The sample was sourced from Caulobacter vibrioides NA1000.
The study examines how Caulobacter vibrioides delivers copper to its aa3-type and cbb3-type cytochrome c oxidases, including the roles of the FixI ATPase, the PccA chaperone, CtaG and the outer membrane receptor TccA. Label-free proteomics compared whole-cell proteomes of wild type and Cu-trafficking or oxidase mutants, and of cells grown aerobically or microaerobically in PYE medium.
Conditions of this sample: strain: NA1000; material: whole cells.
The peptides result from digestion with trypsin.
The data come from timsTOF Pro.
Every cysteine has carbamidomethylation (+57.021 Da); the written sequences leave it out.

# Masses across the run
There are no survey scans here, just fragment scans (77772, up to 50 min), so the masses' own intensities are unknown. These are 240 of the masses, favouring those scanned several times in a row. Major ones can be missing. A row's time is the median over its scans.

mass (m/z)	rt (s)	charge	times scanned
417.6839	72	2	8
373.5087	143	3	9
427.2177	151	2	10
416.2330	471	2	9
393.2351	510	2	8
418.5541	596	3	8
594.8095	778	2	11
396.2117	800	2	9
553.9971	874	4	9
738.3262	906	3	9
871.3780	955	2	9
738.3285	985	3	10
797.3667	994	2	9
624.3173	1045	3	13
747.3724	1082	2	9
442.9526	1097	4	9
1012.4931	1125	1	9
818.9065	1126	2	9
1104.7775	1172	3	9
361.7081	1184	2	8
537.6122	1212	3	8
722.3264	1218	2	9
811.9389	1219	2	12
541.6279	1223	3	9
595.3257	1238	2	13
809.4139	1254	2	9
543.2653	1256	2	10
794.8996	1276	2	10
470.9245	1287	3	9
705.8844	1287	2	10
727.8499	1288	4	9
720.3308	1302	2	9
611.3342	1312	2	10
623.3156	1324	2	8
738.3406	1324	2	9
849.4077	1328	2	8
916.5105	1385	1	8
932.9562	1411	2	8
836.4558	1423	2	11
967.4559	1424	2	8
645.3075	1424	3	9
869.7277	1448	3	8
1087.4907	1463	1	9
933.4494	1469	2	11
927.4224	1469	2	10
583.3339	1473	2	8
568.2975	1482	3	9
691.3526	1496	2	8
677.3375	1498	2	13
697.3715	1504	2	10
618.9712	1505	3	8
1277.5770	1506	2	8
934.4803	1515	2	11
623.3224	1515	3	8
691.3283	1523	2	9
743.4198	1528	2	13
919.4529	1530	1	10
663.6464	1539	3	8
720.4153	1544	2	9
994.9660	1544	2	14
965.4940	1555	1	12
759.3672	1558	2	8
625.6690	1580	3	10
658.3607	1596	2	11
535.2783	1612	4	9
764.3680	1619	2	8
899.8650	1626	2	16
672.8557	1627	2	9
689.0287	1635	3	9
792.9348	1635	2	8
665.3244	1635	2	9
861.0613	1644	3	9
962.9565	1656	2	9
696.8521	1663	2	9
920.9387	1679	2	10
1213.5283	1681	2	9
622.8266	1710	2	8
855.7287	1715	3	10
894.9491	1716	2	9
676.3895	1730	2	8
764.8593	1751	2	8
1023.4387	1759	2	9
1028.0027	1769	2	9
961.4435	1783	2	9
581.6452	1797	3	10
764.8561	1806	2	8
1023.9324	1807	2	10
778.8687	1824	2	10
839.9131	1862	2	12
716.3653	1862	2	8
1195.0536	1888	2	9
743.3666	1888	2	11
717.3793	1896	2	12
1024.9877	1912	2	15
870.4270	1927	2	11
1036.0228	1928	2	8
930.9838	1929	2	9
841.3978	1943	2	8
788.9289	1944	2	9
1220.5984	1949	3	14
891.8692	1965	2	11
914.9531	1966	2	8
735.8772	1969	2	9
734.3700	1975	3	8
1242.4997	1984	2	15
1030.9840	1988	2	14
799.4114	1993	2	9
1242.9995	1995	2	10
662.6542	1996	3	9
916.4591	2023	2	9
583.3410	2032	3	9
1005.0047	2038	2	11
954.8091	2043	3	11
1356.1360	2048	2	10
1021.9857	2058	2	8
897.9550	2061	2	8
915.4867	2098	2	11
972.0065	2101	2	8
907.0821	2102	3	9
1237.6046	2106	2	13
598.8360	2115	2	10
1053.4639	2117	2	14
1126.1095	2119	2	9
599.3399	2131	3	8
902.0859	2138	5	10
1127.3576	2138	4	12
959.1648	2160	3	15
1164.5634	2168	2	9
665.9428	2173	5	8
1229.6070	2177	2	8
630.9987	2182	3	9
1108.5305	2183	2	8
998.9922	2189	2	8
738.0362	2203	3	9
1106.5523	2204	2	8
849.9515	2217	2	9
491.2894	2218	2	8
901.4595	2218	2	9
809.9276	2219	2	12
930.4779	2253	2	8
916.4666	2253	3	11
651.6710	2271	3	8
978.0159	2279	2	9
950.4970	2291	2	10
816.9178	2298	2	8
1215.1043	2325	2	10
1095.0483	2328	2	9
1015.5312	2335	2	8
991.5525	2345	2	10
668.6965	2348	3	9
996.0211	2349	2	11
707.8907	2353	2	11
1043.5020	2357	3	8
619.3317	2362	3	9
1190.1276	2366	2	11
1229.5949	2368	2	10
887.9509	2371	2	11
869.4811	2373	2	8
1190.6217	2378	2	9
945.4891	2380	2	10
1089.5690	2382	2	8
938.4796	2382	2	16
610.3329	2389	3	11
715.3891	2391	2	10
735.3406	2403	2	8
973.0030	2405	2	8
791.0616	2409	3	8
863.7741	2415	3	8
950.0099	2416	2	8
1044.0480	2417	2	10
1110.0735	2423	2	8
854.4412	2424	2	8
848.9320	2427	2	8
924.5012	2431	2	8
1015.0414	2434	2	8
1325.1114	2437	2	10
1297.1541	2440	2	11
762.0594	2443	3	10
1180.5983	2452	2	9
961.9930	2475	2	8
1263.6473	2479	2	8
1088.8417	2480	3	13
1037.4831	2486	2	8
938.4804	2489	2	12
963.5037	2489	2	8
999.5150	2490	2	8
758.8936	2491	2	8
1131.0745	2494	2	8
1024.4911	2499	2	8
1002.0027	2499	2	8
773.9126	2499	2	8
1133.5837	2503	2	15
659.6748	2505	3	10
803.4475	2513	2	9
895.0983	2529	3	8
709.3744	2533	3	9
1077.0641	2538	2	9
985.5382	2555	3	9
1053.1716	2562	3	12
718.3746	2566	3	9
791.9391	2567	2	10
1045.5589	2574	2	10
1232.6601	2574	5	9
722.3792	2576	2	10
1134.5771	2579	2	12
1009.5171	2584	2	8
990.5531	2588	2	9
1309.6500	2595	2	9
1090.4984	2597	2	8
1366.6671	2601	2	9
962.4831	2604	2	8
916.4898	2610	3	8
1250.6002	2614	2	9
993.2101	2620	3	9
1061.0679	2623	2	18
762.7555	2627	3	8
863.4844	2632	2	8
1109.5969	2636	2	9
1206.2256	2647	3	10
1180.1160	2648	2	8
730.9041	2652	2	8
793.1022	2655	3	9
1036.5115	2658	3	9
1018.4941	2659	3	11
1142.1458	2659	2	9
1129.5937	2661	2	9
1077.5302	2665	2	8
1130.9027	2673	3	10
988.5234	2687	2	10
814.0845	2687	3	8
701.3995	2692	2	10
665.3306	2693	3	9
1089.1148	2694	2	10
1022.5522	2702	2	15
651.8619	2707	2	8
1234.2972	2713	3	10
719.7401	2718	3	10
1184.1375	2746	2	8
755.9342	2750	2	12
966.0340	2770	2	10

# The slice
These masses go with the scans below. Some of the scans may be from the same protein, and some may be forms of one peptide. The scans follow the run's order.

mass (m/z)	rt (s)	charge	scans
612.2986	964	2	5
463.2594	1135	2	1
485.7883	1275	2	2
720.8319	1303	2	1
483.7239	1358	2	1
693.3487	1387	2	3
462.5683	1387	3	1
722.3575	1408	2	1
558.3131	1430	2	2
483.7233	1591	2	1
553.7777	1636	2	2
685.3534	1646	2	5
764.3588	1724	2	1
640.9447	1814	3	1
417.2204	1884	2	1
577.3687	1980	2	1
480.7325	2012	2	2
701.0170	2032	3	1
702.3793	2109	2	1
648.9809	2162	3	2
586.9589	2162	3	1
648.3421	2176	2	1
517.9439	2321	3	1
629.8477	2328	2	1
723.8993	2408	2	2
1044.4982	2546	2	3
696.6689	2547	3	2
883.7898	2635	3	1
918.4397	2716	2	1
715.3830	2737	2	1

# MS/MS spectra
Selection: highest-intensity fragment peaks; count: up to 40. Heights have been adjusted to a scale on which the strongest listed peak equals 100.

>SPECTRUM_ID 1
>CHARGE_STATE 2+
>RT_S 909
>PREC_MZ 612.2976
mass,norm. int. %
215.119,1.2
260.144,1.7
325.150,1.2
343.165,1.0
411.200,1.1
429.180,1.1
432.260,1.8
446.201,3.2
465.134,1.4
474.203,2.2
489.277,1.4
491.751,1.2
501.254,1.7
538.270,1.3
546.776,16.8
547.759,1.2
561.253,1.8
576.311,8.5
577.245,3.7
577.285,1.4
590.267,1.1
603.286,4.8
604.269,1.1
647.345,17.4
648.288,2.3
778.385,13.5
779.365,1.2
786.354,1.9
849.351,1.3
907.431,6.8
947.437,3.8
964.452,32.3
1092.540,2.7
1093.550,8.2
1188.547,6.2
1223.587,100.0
Fragment annotation:
m/z 432.260: y4
m/z 489.277: y5
m/z 576.311: y6
m/z 647.345: y7
m/z 778.385: y8
m/z 907.431: y9
m/z 964.452: y10
m/z 1092.540: y11
m/z 546.776: y11^2+
m/z 260.144: b2
m/z 446.201: b4
m/z 577.245: b5
m/z 648.288: b6
m/z 849.351: b9
m/z 947.437: y10-NH3
m/z 538.270: y11-NH3^2+
m/z 429.180: b4-NH3
m/z 603.286: precursor-H2O^2+
m/z 1223.587: precursor
Top candidate: MKGEMASGGVTR
Probability correct: 99%
Source protein: DNA mismatch repair protein MutL (mutL, B8H173)

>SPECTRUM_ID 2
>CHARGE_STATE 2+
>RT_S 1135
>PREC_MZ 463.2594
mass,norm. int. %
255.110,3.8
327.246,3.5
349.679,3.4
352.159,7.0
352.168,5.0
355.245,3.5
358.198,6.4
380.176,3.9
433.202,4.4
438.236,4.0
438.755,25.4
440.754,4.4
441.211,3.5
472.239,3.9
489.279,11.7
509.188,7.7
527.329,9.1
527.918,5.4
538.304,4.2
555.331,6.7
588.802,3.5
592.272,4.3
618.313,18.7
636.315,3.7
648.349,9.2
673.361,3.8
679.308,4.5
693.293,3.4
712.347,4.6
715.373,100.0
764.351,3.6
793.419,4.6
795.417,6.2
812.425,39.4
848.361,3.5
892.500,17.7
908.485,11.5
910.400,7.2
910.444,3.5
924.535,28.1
Fragment annotation:
m/z 489.279: y4
m/z 618.313: y5
m/z 715.373: y6
m/z 812.425: y7
m/z 349.679: y6-NH3^2+
Top candidate: LPPETVNR
Probability correct: 98%
Source protein: DNA mismatch repair protein MutL (mutL, B8H173)

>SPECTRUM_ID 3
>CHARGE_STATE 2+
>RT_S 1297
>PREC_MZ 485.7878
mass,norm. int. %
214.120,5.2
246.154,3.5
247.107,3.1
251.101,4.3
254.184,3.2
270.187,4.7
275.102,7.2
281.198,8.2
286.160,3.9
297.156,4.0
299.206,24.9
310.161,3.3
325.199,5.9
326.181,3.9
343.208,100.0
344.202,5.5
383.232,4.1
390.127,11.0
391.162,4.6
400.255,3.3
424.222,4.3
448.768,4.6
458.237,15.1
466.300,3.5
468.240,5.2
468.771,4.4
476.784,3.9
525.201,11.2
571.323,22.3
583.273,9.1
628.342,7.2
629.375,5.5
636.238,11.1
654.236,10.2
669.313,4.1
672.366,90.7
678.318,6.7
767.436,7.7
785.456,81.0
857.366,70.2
Fragment annotation:
m/z 246.154: y2
m/z 343.208: y3
m/z 458.237: y4
m/z 571.323: y5
m/z 286.160: y5^2+
m/z 672.366: y6
m/z 785.456: y7
m/z 299.206: b3
m/z 400.255: b4
m/z 325.199: y3-H2O
m/z 326.181: y3-NH3
m/z 767.436: y7-H2O
m/z 448.768: y8-NH3^2+
m/z 281.198: b3-H2O
m/z 383.232: b4-NH3
m/z 476.784: precursor-H2O^2+
Top candidate: GKLTLDPAR
Probability correct: 99%
Source protein: Two-component response regulator chvI (chvI, A0A0H3C437)

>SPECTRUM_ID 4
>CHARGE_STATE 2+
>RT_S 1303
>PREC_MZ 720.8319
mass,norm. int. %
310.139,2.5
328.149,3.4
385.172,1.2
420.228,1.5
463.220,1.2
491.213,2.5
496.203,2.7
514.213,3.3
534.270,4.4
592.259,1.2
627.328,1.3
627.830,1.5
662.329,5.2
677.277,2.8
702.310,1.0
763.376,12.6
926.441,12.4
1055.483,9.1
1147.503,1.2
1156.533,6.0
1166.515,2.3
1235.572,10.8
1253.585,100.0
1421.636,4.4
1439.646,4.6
Fragment annotation: -
Top candidate: none found
Part of the spectrum fits: GEPTEYTQNCIK (2+, m/z 720.33): b4 385.172, y3 420.228, b5 514.213, y4 534.270, y5 662.329, b6 677.277, y6 763.376, y7 926.441, y8 1055.483, y9 1156.533, y10 1253.585

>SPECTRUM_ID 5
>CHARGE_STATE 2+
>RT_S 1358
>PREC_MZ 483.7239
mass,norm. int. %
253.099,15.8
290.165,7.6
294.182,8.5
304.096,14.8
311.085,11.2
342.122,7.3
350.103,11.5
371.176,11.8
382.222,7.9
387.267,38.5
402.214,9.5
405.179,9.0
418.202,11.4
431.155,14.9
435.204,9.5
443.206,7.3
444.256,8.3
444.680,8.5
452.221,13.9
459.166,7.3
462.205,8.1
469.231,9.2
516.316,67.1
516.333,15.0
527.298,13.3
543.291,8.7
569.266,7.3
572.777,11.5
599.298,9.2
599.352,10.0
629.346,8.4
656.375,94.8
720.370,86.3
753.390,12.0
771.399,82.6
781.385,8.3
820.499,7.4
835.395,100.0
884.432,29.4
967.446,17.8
Fragment annotation:
m/z 387.267: y3
m/z 516.316: y4
m/z 720.370: y6
m/z 835.395: y7
m/z 418.202: y7^2+
m/z 304.096: b3
m/z 599.352: y5-CH4SO
m/z 656.375: y6-CH4SO
m/z 771.399: y7-CH4SO
Top candidate: MDGM[Oxidation]EVLR
Probability correct: 99%
Source protein: Two-component response regulator chvI (chvI, A0A0H3C437)

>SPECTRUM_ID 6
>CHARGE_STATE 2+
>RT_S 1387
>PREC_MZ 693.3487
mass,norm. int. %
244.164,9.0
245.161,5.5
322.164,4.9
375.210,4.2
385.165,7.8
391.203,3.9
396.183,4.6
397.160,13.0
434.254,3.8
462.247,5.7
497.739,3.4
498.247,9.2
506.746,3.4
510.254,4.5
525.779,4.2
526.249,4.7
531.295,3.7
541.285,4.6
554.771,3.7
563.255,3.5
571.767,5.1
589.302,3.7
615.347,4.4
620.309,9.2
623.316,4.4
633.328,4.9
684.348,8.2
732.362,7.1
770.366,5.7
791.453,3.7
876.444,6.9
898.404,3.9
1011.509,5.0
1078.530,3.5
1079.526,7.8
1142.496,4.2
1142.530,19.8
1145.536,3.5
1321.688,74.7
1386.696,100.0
Fragment annotation:
m/z 244.164: y2
m/z 391.203: y3
m/z 633.328: y5
m/z 876.444: y7
m/z 397.160: b4
m/z 510.254: b5
m/z 498.247: b9^2+
m/z 1142.530: b10
m/z 571.767: b10^2+
m/z 620.309: b11^2+
m/z 1078.530: b10-CH4SO
m/z 563.255: b10-NH3^2+
m/z 684.348: precursor-H2O^2+
Top candidate: GAMHLKDELM[Oxidation]PK
Probability correct: 99%
Source protein: Argininosuccinate synthase (argG, B8GXL9)

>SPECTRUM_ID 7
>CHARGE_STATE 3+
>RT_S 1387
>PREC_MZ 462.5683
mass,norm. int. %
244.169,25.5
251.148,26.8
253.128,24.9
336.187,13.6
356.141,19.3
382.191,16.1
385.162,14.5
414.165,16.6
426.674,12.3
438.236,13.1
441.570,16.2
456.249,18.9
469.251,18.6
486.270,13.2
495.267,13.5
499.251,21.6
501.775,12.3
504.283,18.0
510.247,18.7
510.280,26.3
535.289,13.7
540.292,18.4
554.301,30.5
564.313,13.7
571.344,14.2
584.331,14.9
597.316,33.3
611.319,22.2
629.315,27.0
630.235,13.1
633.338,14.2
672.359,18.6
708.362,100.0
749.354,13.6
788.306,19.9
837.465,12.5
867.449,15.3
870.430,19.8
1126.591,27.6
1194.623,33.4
The same neutral mass as scan 6, at another charge and at about the same time. Shared peaks include that scan's b5, y2 and y5.
Fragment annotation:
m/z 244.169: y2
m/z 504.283: y4
m/z 633.338: y5
m/z 495.267: y8^2+
m/z 1126.591: y9
m/z 629.315: y10^2+
m/z 510.247: b5
m/z 486.270: y8-H2O^2+
m/z 597.316: y10-CH4SO^2+
Top candidate: GAMHLKDELM[Oxidation]PK
Probability correct: 99%
Source protein: Argininosuccinate synthase (argG, B8GXL9)

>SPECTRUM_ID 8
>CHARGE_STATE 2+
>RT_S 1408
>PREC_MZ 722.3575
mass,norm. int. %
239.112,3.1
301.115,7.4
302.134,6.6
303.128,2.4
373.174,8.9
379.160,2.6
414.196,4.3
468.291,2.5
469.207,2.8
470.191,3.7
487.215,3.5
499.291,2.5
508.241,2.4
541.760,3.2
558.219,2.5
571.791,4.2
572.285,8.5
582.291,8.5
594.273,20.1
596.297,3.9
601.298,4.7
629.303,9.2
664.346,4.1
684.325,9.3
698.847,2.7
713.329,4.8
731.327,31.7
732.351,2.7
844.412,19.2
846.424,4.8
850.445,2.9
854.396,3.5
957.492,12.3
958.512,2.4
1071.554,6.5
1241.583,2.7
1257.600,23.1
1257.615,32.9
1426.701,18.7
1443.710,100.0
Fragment annotation:
m/z 594.273: y6
m/z 731.327: y7
m/z 844.412: y8
m/z 957.492: y9
m/z 1071.554: y10
m/z 571.791: y11^2+
m/z 1257.600: y12
m/z 629.303: y12^2+
m/z 302.134: b3
m/z 373.174: b4
m/z 487.215: b5
m/z 850.445: b8
m/z 713.329: y7-H2O
m/z 414.196: y8-NH3^2+
m/z 469.207: b5-H2O
m/z 470.191: b5-NH3
m/z 582.291: b6-H2O
m/z 1443.710: precursor
m/z 301.115: int(DAN)
Top candidate: SVDANLLHSSSEGK
Probability correct: 99%
Source protein: Argininosuccinate synthase (argG, B8GXL9)

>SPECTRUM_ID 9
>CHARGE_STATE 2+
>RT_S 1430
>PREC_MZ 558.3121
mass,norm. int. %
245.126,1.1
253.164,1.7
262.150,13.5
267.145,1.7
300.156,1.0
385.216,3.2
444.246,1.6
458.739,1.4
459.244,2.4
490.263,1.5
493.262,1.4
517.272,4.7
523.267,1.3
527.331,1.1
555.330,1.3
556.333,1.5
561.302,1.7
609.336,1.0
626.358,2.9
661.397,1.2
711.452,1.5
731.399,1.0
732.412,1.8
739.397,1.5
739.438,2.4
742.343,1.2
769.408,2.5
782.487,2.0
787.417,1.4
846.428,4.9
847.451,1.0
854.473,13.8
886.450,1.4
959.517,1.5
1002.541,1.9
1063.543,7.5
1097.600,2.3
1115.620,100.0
Fragment annotation:
m/z 262.150: y2
m/z 490.263: y4
m/z 561.302: y5
m/z 731.399: y7
m/z 846.428: y8
m/z 1002.541: y9
m/z 385.216: b3
m/z 555.330: b5
m/z 626.358: b6
m/z 739.438: b7
m/z 854.473: b8
m/z 245.126: y2-NH3
m/z 493.262: y9-NH3^2+
m/z 253.164: b2-NH3
m/z 609.336: b6-NH3
m/z 527.331: a5
m/z 711.452: a7
m/z 1115.620: precursor
m/z 300.156: int(ALD)
Top candidate: LRDGLALDSR
Probability correct: 99%
Source protein: SWIM zinc finger family protein (CCNA_03596, A0A0H3CC00)

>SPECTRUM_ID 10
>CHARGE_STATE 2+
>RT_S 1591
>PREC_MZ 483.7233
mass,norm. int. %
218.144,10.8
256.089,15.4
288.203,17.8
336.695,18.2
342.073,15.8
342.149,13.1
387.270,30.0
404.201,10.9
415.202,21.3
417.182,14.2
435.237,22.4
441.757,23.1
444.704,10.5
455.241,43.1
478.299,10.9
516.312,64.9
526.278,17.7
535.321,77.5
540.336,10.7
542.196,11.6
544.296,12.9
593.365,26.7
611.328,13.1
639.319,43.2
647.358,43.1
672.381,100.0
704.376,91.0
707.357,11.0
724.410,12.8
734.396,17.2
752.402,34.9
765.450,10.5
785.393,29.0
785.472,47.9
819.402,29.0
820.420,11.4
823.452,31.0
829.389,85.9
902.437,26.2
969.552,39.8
Fragment annotation:
m/z 288.203: y2
m/z 387.270: y3
m/z 516.312: y4
m/z 647.358: y5
m/z 704.376: y6
m/z 819.402: y7
m/z 417.182: int(GMEV)
Top candidate: M[Oxidation]DGMEVLR
Probability correct: 99%
Source protein: Two-component response regulator chvI (chvI, A0A0H3C437)

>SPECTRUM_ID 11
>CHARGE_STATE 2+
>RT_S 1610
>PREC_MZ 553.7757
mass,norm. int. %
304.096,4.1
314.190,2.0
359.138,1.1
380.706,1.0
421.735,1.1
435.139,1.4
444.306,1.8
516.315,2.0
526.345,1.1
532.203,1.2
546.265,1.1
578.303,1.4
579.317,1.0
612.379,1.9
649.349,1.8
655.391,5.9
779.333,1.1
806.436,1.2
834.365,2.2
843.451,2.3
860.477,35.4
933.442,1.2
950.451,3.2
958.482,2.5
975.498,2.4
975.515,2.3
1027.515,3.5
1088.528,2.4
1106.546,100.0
Against scan 5, the neutral mass is about 140.10 Da heavier. Shared peaks include scan 5's b3. Shifted by that mass: that scan's y6 to 860.477 (y7 here), y7 to 975.498 (y8 here).
Fragment annotation:
m/z 444.306: y3
m/z 860.477: y7
m/z 975.498: y8
m/z 304.096: b3
m/z 435.139: b4
m/z 314.190: y2-NH3
m/z 526.345: y4-NH3
m/z 655.391: y5-NH3
m/z 843.451: y7-NH3
m/z 421.735: y7-H2O^2+
m/z 958.482: y8-NH3
m/z 1106.546: precursor
Top candidate: MDGMEVLRR
Probability correct: 99%
Source protein: Two-component response regulator chvI (chvI, A0A0H3C437)

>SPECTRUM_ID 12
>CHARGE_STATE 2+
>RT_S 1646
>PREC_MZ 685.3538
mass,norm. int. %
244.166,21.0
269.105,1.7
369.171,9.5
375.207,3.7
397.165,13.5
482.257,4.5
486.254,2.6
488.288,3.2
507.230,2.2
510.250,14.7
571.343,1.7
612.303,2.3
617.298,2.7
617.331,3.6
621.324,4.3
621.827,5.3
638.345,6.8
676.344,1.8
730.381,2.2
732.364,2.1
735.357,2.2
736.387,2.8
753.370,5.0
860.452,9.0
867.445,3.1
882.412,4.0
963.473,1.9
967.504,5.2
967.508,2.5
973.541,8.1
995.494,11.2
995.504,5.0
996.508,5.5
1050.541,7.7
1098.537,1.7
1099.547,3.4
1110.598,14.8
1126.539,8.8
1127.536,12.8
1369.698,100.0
Compared with scan 6, this peptide measures about 15.99 Da lighter. Recurring here: scan 6's b4, b5 and y2. Shifted by that mass, divided by the ion's charge: scan 6's b10 to 1126.539, b11^2+ to 612.303, y3 to 375.207, y5 to 617.331, y7 to 860.452.
Fragment annotation:
m/z 244.166: y2
m/z 375.207: y3
m/z 488.288: y4
m/z 617.331: y5
m/z 732.364: y6
m/z 860.452: y7
m/z 973.541: y8
m/z 1110.598: y9
m/z 621.324: y10^2+
m/z 397.165: b4
m/z 510.250: b5
m/z 638.345: b6
m/z 753.370: b7
m/z 882.412: b8
m/z 995.494: b9
m/z 1126.539: b10
m/z 612.303: b11^2+
m/z 735.357: b7-H2O
m/z 369.171: a4
m/z 482.257: a5
m/z 967.504: a9
m/z 1098.537: a10
m/z 676.344: precursor-H2O^2+
m/z 1369.698: precursor
m/z 269.105: int(MH)
m/z 486.254: int(LKDE)
m/z 621.827: y10^2+ isotope
Top candidate: GAMHLKDELMPK
Probability correct: 99%
Source protein: Argininosuccinate synthase (argG, B8GXL9)

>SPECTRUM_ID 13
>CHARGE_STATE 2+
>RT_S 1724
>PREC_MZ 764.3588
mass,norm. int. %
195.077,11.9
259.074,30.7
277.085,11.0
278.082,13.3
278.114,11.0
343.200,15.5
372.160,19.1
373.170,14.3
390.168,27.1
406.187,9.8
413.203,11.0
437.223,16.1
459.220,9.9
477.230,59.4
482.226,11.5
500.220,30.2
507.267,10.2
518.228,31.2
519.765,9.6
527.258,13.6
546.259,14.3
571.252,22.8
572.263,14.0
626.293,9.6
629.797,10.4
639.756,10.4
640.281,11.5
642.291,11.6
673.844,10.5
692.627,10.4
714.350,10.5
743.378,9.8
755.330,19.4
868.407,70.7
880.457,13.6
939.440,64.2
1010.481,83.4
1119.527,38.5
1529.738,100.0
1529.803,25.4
Fragment annotation:
m/z 477.230: y4
m/z 755.330: y6
m/z 868.407: y7
m/z 939.440: y8
m/z 1010.481: y9
m/z 277.085: b2
m/z 390.168: b3
m/z 518.228: b4
m/z 373.170: y3-NH3
m/z 459.220: y4-H2O
m/z 259.074: b2-H2O
m/z 372.160: b3-H2O
m/z 500.220: b4-H2O
m/z 571.252: b5-H2O
m/z 642.291: b6-H2O
Top candidate: EM[Oxidation]LQAAIDYSQDK
Probability correct: 99%
Source protein: Argininosuccinate synthase (argG, B8GXL9)

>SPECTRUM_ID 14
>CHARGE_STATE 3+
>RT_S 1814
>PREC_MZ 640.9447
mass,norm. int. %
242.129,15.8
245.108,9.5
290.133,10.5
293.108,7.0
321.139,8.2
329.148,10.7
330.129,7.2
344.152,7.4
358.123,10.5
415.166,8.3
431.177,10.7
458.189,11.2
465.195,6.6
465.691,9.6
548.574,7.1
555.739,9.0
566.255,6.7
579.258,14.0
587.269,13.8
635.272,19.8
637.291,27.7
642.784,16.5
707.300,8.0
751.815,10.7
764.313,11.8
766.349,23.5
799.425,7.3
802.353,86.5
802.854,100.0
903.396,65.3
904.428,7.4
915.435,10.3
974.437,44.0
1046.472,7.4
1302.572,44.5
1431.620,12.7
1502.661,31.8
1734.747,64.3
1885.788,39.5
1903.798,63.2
Fragment annotation:
m/z 566.255: y4
m/z 637.291: y5
m/z 766.349: y6
m/z 903.396: y7
m/z 974.437: y8
m/z 587.269: y10^2+
m/z 1302.572: y11
m/z 1431.620: y12
m/z 1502.661: y13
m/z 751.815: y13^2+
m/z 802.353: y14^2+
m/z 1734.747: y15
m/z 642.784: y11-H2O^2+
m/z 707.300: y12-H2O^2+
m/z 290.133: a2
m/z 635.272: precursor-NH3^3+
m/z 329.148: int(EQA)
m/z 330.129: int(AEE)
m/z 431.177: int(TAEE)
m/z 458.189: int(AEEQ)
m/z 802.854: y14^2+ isotope
Top candidate: WMTAEEQAAHEAEFDR
Probability correct: 99%
Source protein: Uncharacterized protein (CCNA_00318, A0A0H3C499)

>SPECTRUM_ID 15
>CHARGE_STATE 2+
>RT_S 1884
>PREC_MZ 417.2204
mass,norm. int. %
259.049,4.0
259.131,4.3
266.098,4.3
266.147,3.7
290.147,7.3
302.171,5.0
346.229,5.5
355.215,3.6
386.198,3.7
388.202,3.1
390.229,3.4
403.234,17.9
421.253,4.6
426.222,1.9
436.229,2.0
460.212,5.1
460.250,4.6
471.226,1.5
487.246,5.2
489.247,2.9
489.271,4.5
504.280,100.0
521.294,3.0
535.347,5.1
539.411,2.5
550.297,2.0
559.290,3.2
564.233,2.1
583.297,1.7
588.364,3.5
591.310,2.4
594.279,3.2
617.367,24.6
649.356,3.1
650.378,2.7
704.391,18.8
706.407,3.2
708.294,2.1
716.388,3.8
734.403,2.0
Fragment annotation:
m/z 290.147: y2
m/z 403.234: y3
m/z 504.280: y4
m/z 617.367: y5
m/z 704.391: y6
m/z 386.198: y3-NH3
m/z 487.246: y4-NH3
m/z 302.171: a3
Top candidate: ESITLDR
Probability correct: 99%
Source protein: Argininosuccinate synthase (argG, B8GXL9)

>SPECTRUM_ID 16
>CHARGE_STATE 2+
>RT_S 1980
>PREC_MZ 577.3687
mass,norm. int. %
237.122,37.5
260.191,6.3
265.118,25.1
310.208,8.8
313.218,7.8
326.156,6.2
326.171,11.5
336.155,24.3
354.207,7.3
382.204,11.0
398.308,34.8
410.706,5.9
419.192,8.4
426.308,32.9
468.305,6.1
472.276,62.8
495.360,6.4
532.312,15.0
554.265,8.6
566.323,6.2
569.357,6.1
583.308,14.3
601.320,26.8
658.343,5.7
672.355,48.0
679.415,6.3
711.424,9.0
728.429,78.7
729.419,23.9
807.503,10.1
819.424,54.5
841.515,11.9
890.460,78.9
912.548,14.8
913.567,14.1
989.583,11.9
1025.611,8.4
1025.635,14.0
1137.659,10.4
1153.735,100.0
Fragment annotation:
m/z 532.312: y5
m/z 728.429: y7
m/z 841.515: y8
m/z 912.548: y9
m/z 1025.635: y10
m/z 313.218: b3
m/z 426.308: b4
m/z 807.503: b8
m/z 1153.735: precursor
Top candidate: KLAIPVNALSK
Probability correct: 99%
Source protein: Uncharacterized protein (CCNA_00318, A0A0H3C499)
Probably mixed in: TYAFAEPDIK (2+, m/z 577.79): b2 265.118, b3 336.155, y4 472.276, y5 601.320, y6 672.355, y7 819.424, y8 890.460

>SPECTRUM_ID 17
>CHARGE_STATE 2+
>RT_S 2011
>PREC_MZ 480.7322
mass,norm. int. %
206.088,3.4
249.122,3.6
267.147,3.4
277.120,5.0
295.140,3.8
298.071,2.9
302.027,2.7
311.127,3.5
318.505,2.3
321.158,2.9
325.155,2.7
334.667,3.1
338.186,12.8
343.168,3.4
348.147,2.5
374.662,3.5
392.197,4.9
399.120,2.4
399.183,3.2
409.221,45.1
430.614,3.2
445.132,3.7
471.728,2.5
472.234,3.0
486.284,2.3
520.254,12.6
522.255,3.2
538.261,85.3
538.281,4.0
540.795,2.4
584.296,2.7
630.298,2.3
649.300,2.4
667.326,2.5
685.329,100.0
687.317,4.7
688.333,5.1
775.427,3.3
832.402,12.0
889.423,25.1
Fragment annotation:
m/z 338.186: y2
m/z 409.221: y3
m/z 538.261: y4
m/z 685.329: y5
m/z 343.168: y5^2+
m/z 832.402: y6
m/z 889.423: y7
m/z 321.158: y2-NH3
m/z 392.197: y3-NH3
m/z 520.254: y4-H2O
m/z 667.326: y5-H2O
m/z 471.728: precursor-H2O^2+
m/z 249.122: int(FE-CO)
m/z 277.120: int(FE)
Top candidate: AGFFEAYR
Probability correct: 99%
Source protein: Uncharacterized protein (CCNA_00318, A0A0H3C499)

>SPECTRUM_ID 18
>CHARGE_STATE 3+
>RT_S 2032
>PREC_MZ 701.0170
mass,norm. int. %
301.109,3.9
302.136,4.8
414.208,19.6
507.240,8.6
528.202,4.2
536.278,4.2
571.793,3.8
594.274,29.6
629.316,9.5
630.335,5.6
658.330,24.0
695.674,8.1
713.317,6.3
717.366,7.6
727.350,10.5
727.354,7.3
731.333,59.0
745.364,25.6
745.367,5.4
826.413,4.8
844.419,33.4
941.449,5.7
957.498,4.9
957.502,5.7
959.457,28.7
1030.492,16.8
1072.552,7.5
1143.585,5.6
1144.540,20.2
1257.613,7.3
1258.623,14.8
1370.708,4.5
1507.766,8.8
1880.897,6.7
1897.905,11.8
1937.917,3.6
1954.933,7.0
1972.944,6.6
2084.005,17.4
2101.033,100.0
Relative to scan 8, this peptide measures about 657.33 Da heavier. Recurring here: scan 8's y6, y7, y9 and y11^2+. Moved by the same mass: that scan's b3 to 959.457 (b9 here), b4 to 1030.492 (b10 here), b5 to 1144.540 (b11 here), b8 to 1507.766 (b14 here).
Fragment annotation:
m/z 507.240: y5
m/z 594.274: y6
m/z 731.333: y7
m/z 957.502: y9
m/z 536.278: y10^2+
m/z 571.793: y11^2+
m/z 414.208: b4
m/z 658.330: b6
m/z 745.364: b7
m/z 959.457: b9
m/z 1030.492: b10
m/z 1144.540: b11
m/z 1257.613: b12
m/z 629.316: b12^2+
m/z 1370.708: b13
m/z 1507.766: b14
m/z 1897.905: b18
m/z 1954.933: b19
m/z 713.317: y7-H2O
m/z 727.354: b7-H2O
m/z 826.413: b8-H2O
m/z 941.449: b9-H2O
m/z 1937.917: b19-NH3
m/z 630.335: a6
m/z 717.366: a7
m/z 2101.033: precursor
m/z 302.136: int(SVD)
Top candidate: RGEAPFSVDANLLHSSSEGK
Probability correct: 99%
Source protein: Argininosuccinate synthase (argG, B8GXL9)

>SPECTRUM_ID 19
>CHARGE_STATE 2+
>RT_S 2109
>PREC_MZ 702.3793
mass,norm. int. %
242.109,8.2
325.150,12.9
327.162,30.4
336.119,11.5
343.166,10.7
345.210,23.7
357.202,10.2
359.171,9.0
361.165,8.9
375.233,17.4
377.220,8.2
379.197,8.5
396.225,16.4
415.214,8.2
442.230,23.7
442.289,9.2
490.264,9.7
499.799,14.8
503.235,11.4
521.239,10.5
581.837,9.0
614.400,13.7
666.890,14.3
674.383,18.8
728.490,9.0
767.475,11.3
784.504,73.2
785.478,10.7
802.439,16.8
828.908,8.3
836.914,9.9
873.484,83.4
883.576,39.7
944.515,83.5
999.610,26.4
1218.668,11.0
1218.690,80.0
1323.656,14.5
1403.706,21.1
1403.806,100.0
Fragment annotation:
m/z 375.233: y3
m/z 490.264: y4
m/z 674.383: y6
m/z 802.439: y7
m/z 873.484: y8
m/z 944.515: y9
m/z 361.165: b4
m/z 343.166: b4-H2O
m/z 442.230: b5-H2O
Top candidate: ASTTVAAQALDSIR
Probability correct: 99%
Source protein: DNA mismatch repair protein MutL (mutL, B8H173)
Probably mixed in: ALGYDVGLLRPTK (2+, m/z 701.91): y3 345.210, y5 614.400, y7 784.504, y8 883.576, y11 1218.690

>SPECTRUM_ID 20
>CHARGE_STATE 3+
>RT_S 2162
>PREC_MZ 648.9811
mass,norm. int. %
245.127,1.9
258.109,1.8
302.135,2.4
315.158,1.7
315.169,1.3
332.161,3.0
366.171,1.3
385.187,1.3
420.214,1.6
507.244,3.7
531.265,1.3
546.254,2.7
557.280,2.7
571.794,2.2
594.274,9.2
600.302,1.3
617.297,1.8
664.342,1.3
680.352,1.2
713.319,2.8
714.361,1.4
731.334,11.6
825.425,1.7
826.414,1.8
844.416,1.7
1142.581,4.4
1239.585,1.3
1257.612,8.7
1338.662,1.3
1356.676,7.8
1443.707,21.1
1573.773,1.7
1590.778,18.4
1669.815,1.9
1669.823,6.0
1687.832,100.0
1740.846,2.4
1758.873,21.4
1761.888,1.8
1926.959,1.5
Compared with scan 18, this peptide measures about 156.11 Da lighter. The peaks in common include that scan's y5, y6, y7 and y11^2+.
Fragment annotation:
m/z 420.214: y4
m/z 507.244: y5
m/z 594.274: y6
m/z 731.334: y7
m/z 366.171: y7^2+
m/z 844.416: y8
m/z 1142.581: y11
m/z 571.794: y11^2+
m/z 1257.612: y12
m/z 1356.676: y13
m/z 1443.707: y14
m/z 1590.778: y15
m/z 1687.832: y16
m/z 1758.873: y17
m/z 258.109: b3
m/z 315.169: y3-H2O
m/z 713.319: y7-H2O
m/z 826.414: y8-H2O
m/z 1338.662: y13-H2O
m/z 1669.815: y16-H2O
m/z 1740.846: y17-H2O
m/z 245.127: int(PF)
m/z 302.135: int(SVD)
m/z 332.161: int(PFS)
m/z 546.254: int(PFSVD)
m/z 617.297: int(PFSVDA)
Top candidate: GEAPFSVDANLLHSSSEGK
Probability correct: 99%
Source protein: Argininosuccinate synthase (argG, B8GXL9)

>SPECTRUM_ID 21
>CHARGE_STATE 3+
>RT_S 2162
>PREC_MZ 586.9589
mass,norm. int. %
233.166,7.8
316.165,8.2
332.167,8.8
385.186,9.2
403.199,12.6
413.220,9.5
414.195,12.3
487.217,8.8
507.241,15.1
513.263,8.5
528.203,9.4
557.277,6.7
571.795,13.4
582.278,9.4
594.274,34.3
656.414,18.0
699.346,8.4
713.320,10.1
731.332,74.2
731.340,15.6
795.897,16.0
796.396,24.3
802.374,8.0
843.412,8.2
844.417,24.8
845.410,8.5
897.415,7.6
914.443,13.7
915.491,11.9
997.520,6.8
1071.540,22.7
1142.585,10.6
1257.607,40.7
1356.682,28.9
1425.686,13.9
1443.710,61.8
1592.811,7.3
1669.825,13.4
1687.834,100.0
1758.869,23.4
Compared with scan 20, the neutral mass is about 186.07 Da lighter. Shared peaks include scan 20's y7, y8, y11, y11^2+, y12, y13, y14 and y16.
Fragment annotation:
m/z 507.241: y5
m/z 594.274: y6
m/z 731.332: y7
m/z 844.417: y8
m/z 1071.540: y10
m/z 1142.585: y11
m/z 571.795: y11^2+
m/z 1257.607: y12
m/z 1356.682: y13
m/z 1443.710: y14
m/z 795.897: y15^2+
m/z 1687.834: y16
m/z 316.165: b3
m/z 403.199: b4
m/z 802.374: b8
m/z 713.320: y7-H2O
m/z 414.195: y8-NH3^2+
m/z 1425.686: y14-H2O
m/z 1669.825: y16-H2O
m/z 385.186: b4-H2O
m/z 1758.869: precursor
m/z 796.396: y15^2+ isotope
Top candidate: APFSVDANLLHSSSEGK
Probability correct: 99%
Source protein: Argininosuccinate synthase (argG, B8GXL9)

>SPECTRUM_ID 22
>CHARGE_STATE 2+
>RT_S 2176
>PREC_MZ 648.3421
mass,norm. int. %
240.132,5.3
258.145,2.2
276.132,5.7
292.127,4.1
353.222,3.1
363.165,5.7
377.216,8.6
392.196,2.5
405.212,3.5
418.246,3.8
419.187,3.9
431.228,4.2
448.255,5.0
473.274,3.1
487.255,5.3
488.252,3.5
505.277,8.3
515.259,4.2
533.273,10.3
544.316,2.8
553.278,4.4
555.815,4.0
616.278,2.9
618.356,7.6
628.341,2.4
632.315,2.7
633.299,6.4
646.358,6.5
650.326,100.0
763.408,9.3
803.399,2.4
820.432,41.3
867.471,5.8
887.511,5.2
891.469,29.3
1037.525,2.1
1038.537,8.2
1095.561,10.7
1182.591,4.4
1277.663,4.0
Fragment annotation:
m/z 553.278: y4
m/z 650.326: y5
m/z 763.408: y6
m/z 820.432: y7
m/z 891.469: y8
m/z 1038.537: y9
m/z 1095.561: y10
m/z 1182.591: y11
m/z 258.145: b3
m/z 405.212: b4
m/z 533.273: b6
m/z 646.358: b7
m/z 632.315: y5-H2O
m/z 633.299: y5-NH3
m/z 803.399: y7-NH3
m/z 240.132: b3-H2O
m/z 515.259: b6-H2O
m/z 628.341: b7-H2O
m/z 377.216: a4
m/z 505.277: a6
m/z 276.132: int(GFA)
m/z 292.127: int(SGF)
m/z 363.165: int(SGFA)
Top candidate: LSGFAGLPTYNR
Probability correct: 99%
Source protein: DNA mismatch repair protein MutL (mutL, B8H173)

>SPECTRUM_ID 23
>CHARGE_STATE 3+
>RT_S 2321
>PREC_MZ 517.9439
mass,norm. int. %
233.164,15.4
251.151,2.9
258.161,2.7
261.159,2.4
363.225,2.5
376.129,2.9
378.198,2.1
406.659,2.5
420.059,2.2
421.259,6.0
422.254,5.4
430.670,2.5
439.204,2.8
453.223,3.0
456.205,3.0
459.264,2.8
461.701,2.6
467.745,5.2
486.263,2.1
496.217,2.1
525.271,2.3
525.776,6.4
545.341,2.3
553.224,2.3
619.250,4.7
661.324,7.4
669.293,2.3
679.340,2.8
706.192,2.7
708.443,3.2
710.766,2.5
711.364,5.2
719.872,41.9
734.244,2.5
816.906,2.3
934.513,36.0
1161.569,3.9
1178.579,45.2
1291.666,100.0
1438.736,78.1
Fragment annotation:
m/z 421.259: y3
m/z 679.340: y5
m/z 934.513: y7
m/z 525.271: y8^2+
m/z 1178.579: y9
m/z 1291.666: y10
m/z 1438.736: y11
m/z 719.872: y11^2+
m/z 261.159: b2
m/z 661.324: y5-H2O
m/z 1161.569: y9-NH3
m/z 711.364: y11-NH3^2+
m/z 233.164: a2
Top candidate: IFIEDVREEFVR
Probability correct: 99%
Source protein: Argininosuccinate synthase (argG, B8GXL9)

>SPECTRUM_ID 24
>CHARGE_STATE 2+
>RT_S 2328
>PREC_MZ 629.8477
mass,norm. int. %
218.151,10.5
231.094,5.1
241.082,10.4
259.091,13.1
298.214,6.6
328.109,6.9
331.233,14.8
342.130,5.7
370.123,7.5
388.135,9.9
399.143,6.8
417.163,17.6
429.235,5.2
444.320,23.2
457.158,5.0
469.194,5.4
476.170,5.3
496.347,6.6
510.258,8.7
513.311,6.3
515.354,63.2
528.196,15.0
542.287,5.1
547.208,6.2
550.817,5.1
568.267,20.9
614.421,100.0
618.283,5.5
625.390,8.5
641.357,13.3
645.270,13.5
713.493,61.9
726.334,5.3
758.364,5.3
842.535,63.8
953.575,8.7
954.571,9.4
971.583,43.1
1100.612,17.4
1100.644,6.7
Fragment annotation:
m/z 218.151: y2
m/z 331.233: y3
m/z 444.320: y4
m/z 515.354: y5
m/z 614.421: y6
m/z 713.493: y7
m/z 842.535: y8
m/z 971.583: y9
m/z 1100.612: y10
m/z 550.817: y10^2+
m/z 417.163: b4
m/z 645.270: b6
m/z 953.575: y9-H2O
m/z 528.196: b5-H2O
m/z 726.334: b7-H2O
m/z 241.082: int(EE-H2O)
m/z 259.091: int(EE)
m/z 298.214: int(ALL)
m/z 370.123: int(EEE-H2O)
m/z 388.135: int(EEE)
m/z 954.571: y9-H2O isotope
Top candidate: ASEEEVVALLAK
Probability correct: 99%
Source protein: Uncharacterized protein (CCNA_00318, A0A0H3C499)

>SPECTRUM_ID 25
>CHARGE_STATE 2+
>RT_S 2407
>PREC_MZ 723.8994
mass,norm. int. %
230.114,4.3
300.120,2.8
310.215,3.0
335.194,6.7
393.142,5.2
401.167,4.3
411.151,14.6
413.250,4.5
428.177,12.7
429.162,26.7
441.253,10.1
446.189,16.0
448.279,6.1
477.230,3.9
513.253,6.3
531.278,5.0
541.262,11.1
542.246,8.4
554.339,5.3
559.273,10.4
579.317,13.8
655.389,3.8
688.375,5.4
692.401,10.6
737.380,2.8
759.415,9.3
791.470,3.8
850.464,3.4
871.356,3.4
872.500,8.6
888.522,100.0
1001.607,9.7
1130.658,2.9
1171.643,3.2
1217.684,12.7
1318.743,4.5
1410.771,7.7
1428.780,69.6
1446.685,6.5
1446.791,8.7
Fragment annotation:
m/z 335.194: y3
m/z 448.279: y4
m/z 579.317: y5
m/z 692.401: y6
m/z 791.470: y7
m/z 888.522: y8
m/z 1001.607: y9
m/z 1130.658: y10
m/z 1217.684: y11
m/z 230.114: b2
m/z 446.189: b4
m/z 559.273: b5
m/z 300.120: b3-NH3
m/z 428.177: b4-H2O
m/z 429.162: b4-NH3
m/z 541.262: b5-H2O
m/z 542.246: b5-NH3
m/z 737.380: b7-H2O
m/z 850.464: b8-H2O
m/z 531.278: a5
m/z 1446.791: precursor
m/z 310.215: int(IPV)
m/z 441.253: int(PVIM)
m/z 554.339: int(PVIML)
m/z 655.389: int(PVIMLT)
Top candidate: QTSEIPVIMLTSK
Probability correct: 99%
Source protein: Two-component response regulator chvI (chvI, A0A0H3C437)
Probably mixed in: YIEAVIAAPTPFR (2+, m/z 724.40): y6 688.375, y7 759.415, y8 872.500, y11 1171.643

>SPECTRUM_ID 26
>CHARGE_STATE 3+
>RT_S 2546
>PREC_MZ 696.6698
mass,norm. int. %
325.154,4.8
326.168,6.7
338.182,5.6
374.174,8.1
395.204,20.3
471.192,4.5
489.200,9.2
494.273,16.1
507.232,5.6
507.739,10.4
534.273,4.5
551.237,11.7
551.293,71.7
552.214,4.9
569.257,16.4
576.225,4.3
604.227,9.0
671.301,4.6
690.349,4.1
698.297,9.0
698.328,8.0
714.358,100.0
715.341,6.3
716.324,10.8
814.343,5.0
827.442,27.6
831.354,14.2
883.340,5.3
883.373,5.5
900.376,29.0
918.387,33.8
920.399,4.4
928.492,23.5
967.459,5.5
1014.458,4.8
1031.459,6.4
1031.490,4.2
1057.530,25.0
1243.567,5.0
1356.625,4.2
Fragment annotation:
m/z 338.182: y2
m/z 395.204: y3
m/z 494.273: y4
m/z 551.293: y5
m/z 714.358: y6
m/z 827.442: y7
m/z 928.492: y8
m/z 1057.530: y9
m/z 569.257: b5
m/z 716.324: b6
m/z 831.354: b7
m/z 918.387: b8
m/z 1031.459: b9
m/z 534.273: y5-NH3
m/z 325.154: b3-H2O
m/z 900.376: b8-H2O
m/z 1356.625: b12-H2O
m/z 374.174: int(PEF)
m/z 489.200: int(DPEF)
Top candidate: QVDPEFDSIETLYGVGYR
Probability correct: 99%
Source protein: Two-component response regulator chvI (chvI, A0A0H3C437)

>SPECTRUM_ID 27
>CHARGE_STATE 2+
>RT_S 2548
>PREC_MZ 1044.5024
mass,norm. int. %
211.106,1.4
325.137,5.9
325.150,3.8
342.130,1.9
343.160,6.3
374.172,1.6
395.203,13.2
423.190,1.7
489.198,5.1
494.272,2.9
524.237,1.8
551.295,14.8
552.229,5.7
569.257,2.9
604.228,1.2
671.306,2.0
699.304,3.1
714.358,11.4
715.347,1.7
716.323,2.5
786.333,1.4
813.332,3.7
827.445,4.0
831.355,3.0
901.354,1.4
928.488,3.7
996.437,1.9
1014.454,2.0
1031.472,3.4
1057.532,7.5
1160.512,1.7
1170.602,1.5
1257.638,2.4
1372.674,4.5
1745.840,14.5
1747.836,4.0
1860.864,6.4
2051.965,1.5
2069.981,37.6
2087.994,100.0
The same neutral mass as scan 26, in a different charge state and at about the same time. Shared peaks include scan 26's b9, y3, y4, y5, y6, y7, y8 and y9.
Fragment annotation:
m/z 395.203: y3
m/z 494.272: y4
m/z 551.295: y5
m/z 714.358: y6
m/z 827.445: y7
m/z 928.488: y8
m/z 1057.532: y9
m/z 1257.638: y11
m/z 1372.674: y12
m/z 1745.840: y15
m/z 1860.864: y16
m/z 343.160: b3
m/z 569.257: b5
m/z 716.323: b6
m/z 831.355: b7
m/z 1031.472: b9
m/z 1160.512: b10
m/z 211.106: b2-NH3
m/z 325.150: b3-H2O
m/z 423.190: b4-NH3
m/z 552.229: b5-NH3
m/z 699.304: b6-NH3
m/z 901.354: b8-NH3
m/z 2087.994: precursor
m/z 342.130: int(DPE)
m/z 374.172: int(PEF)
m/z 489.198: int(DPEF)
Top candidate: QVDPEFDSIETLYGVGYR
Probability correct: 99%
Source protein: Two-component response regulator chvI (chvI, A0A0H3C437)

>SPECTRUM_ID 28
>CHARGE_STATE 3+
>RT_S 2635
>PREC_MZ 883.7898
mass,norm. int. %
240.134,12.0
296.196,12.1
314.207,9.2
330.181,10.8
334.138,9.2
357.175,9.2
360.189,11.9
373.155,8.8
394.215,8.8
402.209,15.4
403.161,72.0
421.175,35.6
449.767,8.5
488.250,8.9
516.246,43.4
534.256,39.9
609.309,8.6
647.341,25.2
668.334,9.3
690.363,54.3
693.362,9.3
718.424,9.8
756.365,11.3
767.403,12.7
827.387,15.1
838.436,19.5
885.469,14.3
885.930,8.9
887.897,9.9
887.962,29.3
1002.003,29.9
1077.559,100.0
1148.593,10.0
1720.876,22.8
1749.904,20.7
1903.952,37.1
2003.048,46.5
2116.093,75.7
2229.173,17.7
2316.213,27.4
Fragment annotation:
m/z 838.436: y8
m/z 1077.559: y11
m/z 1148.593: y12
m/z 887.962: y19^2+
m/z 1903.952: y20
m/z 2003.048: y21
m/z 1002.003: y21^2+
m/z 2116.093: y22
m/z 2229.173: y23
m/z 2316.213: y24
m/z 334.138: b3
m/z 421.175: b4
m/z 534.256: b5
m/z 647.341: b6
m/z 403.161: b4-H2O
m/z 516.246: b5-H2O
m/z 240.134: int(APA)
m/z 296.196: int(SIL-H2O)
m/z 314.207: int(SIL)
m/z 357.175: int(GEVA)
Top candidate: DAFSILVEGGQVGEVAPAAFPGPHGAR
Probability correct: 90%
Source protein: DNA mismatch repair protein MutL (mutL, B8H173)

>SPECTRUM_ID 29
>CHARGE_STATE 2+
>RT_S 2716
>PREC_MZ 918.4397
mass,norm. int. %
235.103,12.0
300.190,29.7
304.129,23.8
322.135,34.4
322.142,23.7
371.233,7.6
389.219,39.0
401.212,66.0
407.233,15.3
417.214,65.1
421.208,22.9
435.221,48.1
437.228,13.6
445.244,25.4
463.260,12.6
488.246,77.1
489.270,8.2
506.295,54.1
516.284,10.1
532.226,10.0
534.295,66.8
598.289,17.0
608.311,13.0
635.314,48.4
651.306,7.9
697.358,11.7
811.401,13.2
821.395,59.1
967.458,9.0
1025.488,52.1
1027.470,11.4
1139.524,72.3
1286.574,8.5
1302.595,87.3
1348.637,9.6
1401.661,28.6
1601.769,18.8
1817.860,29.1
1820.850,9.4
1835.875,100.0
Fragment annotation:
m/z 401.212: y3
m/z 488.246: y4
m/z 635.314: y5
m/z 821.395: y6
m/z 1025.488: y8
m/z 1139.524: y9
m/z 1302.595: y10
m/z 1401.661: y11
m/z 1601.769: y13
m/z 235.103: b2
m/z 322.142: b3
m/z 435.221: b4
m/z 534.295: b5
m/z 697.358: b6
m/z 811.401: b7
m/z 1348.637: b11
m/z 304.129: b3-H2O
m/z 417.214: b4-H2O
m/z 516.284: b5-H2O
m/z 506.295: a5
m/z 1835.875: precursor
m/z 300.190: int(SLV)
Top candidate: YASLVYNGFWFSPER
Probability correct: 99%
Source protein: Argininosuccinate synthase (argG, B8GXL9)

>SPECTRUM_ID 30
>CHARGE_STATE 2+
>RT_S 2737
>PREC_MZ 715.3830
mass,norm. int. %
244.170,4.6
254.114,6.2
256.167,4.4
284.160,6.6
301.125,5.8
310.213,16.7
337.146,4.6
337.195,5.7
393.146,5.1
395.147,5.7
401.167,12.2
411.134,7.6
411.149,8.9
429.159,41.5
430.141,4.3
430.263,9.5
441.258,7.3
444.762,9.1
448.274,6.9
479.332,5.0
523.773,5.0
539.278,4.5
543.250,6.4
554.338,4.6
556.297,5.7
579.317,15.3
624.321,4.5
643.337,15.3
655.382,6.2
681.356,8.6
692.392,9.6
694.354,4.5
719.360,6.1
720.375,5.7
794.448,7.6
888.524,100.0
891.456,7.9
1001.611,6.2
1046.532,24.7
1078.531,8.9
Compared with scan 25, this peptide measures about 17.03 Da lighter. Shared peaks include scan 25's y4, y5, y6, y8 and y9. Shifted by that mass: scan 25's b4 to 429.159.
Fragment annotation:
m/z 448.274: y4
m/z 579.317: y5
m/z 692.392: y6
m/z 888.524: y8
m/z 444.762: y8^2+
m/z 1001.611: y9
m/z 429.159: b4
m/z 430.263: y4-H2O
m/z 411.149: b4-H2O
m/z 1078.531: b10-NH3
m/z 401.167: a4
m/z 310.213: int(IPV)
m/z 554.338: int(PVIML)
m/z 655.382: int(PVIMLT)
Top candidate: [Gln->pyro-Glu]-QTSEIPVIMLTSK
Probability correct: 90%
Source protein: Two-component response regulator chvI (chvI, A0A0H3C437)

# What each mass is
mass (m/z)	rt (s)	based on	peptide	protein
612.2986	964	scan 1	MKGEMASGGVTR	mutL
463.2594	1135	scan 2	LPPETVNR	mutL
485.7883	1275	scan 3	GKLTLDPAR	chvI
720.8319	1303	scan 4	unassigned	-
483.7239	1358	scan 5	MDGM[Oxidation]EVLR	chvI
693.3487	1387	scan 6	GAMHLKDELM[Oxidation]PK	argG
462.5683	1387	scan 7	GAMHLKDELM[Oxidation]PK	argG
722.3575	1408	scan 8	SVDANLLHSSSEGK	argG
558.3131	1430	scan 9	LRDGLALDSR	SWIM zinc finger family protein (A0A0H3CC00)
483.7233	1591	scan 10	M[Oxidation]DGMEVLR	chvI
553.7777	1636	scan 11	MDGMEVLRR	chvI
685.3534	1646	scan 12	GAMHLKDELMPK	argG
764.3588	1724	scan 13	EM[Oxidation]LQAAIDYSQDK	argG
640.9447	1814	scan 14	WMTAEEQAAHEAEFDR	Uncharacterized protein (A0A0H3C499)
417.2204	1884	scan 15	ESITLDR	argG
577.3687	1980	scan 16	KLAIPVNALSK	Uncharacterized protein (A0A0H3C499)
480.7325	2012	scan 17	AGFFEAYR	Uncharacterized protein (A0A0H3C499)
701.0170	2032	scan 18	RGEAPFSVDANLLHSSSEGK	argG
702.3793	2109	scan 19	ASTTVAAQALDSIR	mutL
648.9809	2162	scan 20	GEAPFSVDANLLHSSSEGK	argG
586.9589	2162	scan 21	APFSVDANLLHSSSEGK	argG
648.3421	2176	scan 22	LSGFAGLPTYNR	mutL
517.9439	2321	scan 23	IFIEDVREEFVR	argG
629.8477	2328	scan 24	ASEEEVVALLAK	Uncharacterized protein (A0A0H3C499)
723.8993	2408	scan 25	QTSEIPVIMLTSK	chvI
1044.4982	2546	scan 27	QVDPEFDSIETLYGVGYR	chvI
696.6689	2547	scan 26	QVDPEFDSIETLYGVGYR	chvI
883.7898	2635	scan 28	DAFSILVEGGQVGEVAPAAFPGPHGAR	mutL
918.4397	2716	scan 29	YASLVYNGFWFSPER	argG
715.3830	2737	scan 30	[Gln->pyro-Glu]-QTSEIPVIMLTSK	chvI

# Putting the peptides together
- Scans 1, 2, 19, 22 and 28: 5 peptides of DNA mismatch repair protein MutL (mutL, B8H173). These scans cover residues 6-13, 123-149, 242-253, 342-355 and 485-496 of its 637 residues.
- Scans 3, 5, 10, 11, 25, 26, 27 and 30: 5 peptides of Two-component response regulator chvI (chvI, A0A0H3C437). These scans cover residues 58-66, 69-81, 141-149 and 214-231 of its 235 residues.
- Scans 6, 7, 8, 12, 13, 15, 18, 20, 21, 23 and 29: 9 peptides of Argininosuccinate synthase (argG, B8GXL9). These scans cover residues 64-75, 177-196 and 296-342 of its 408 residues.
- Scans 14, 16, 17 and 24: 4 peptides of Uncharacterized protein (CCNA_00318, A0A0H3C499). These scans cover residues 2-13, 86-101, 150-160 and 197-204 of its 319 residues.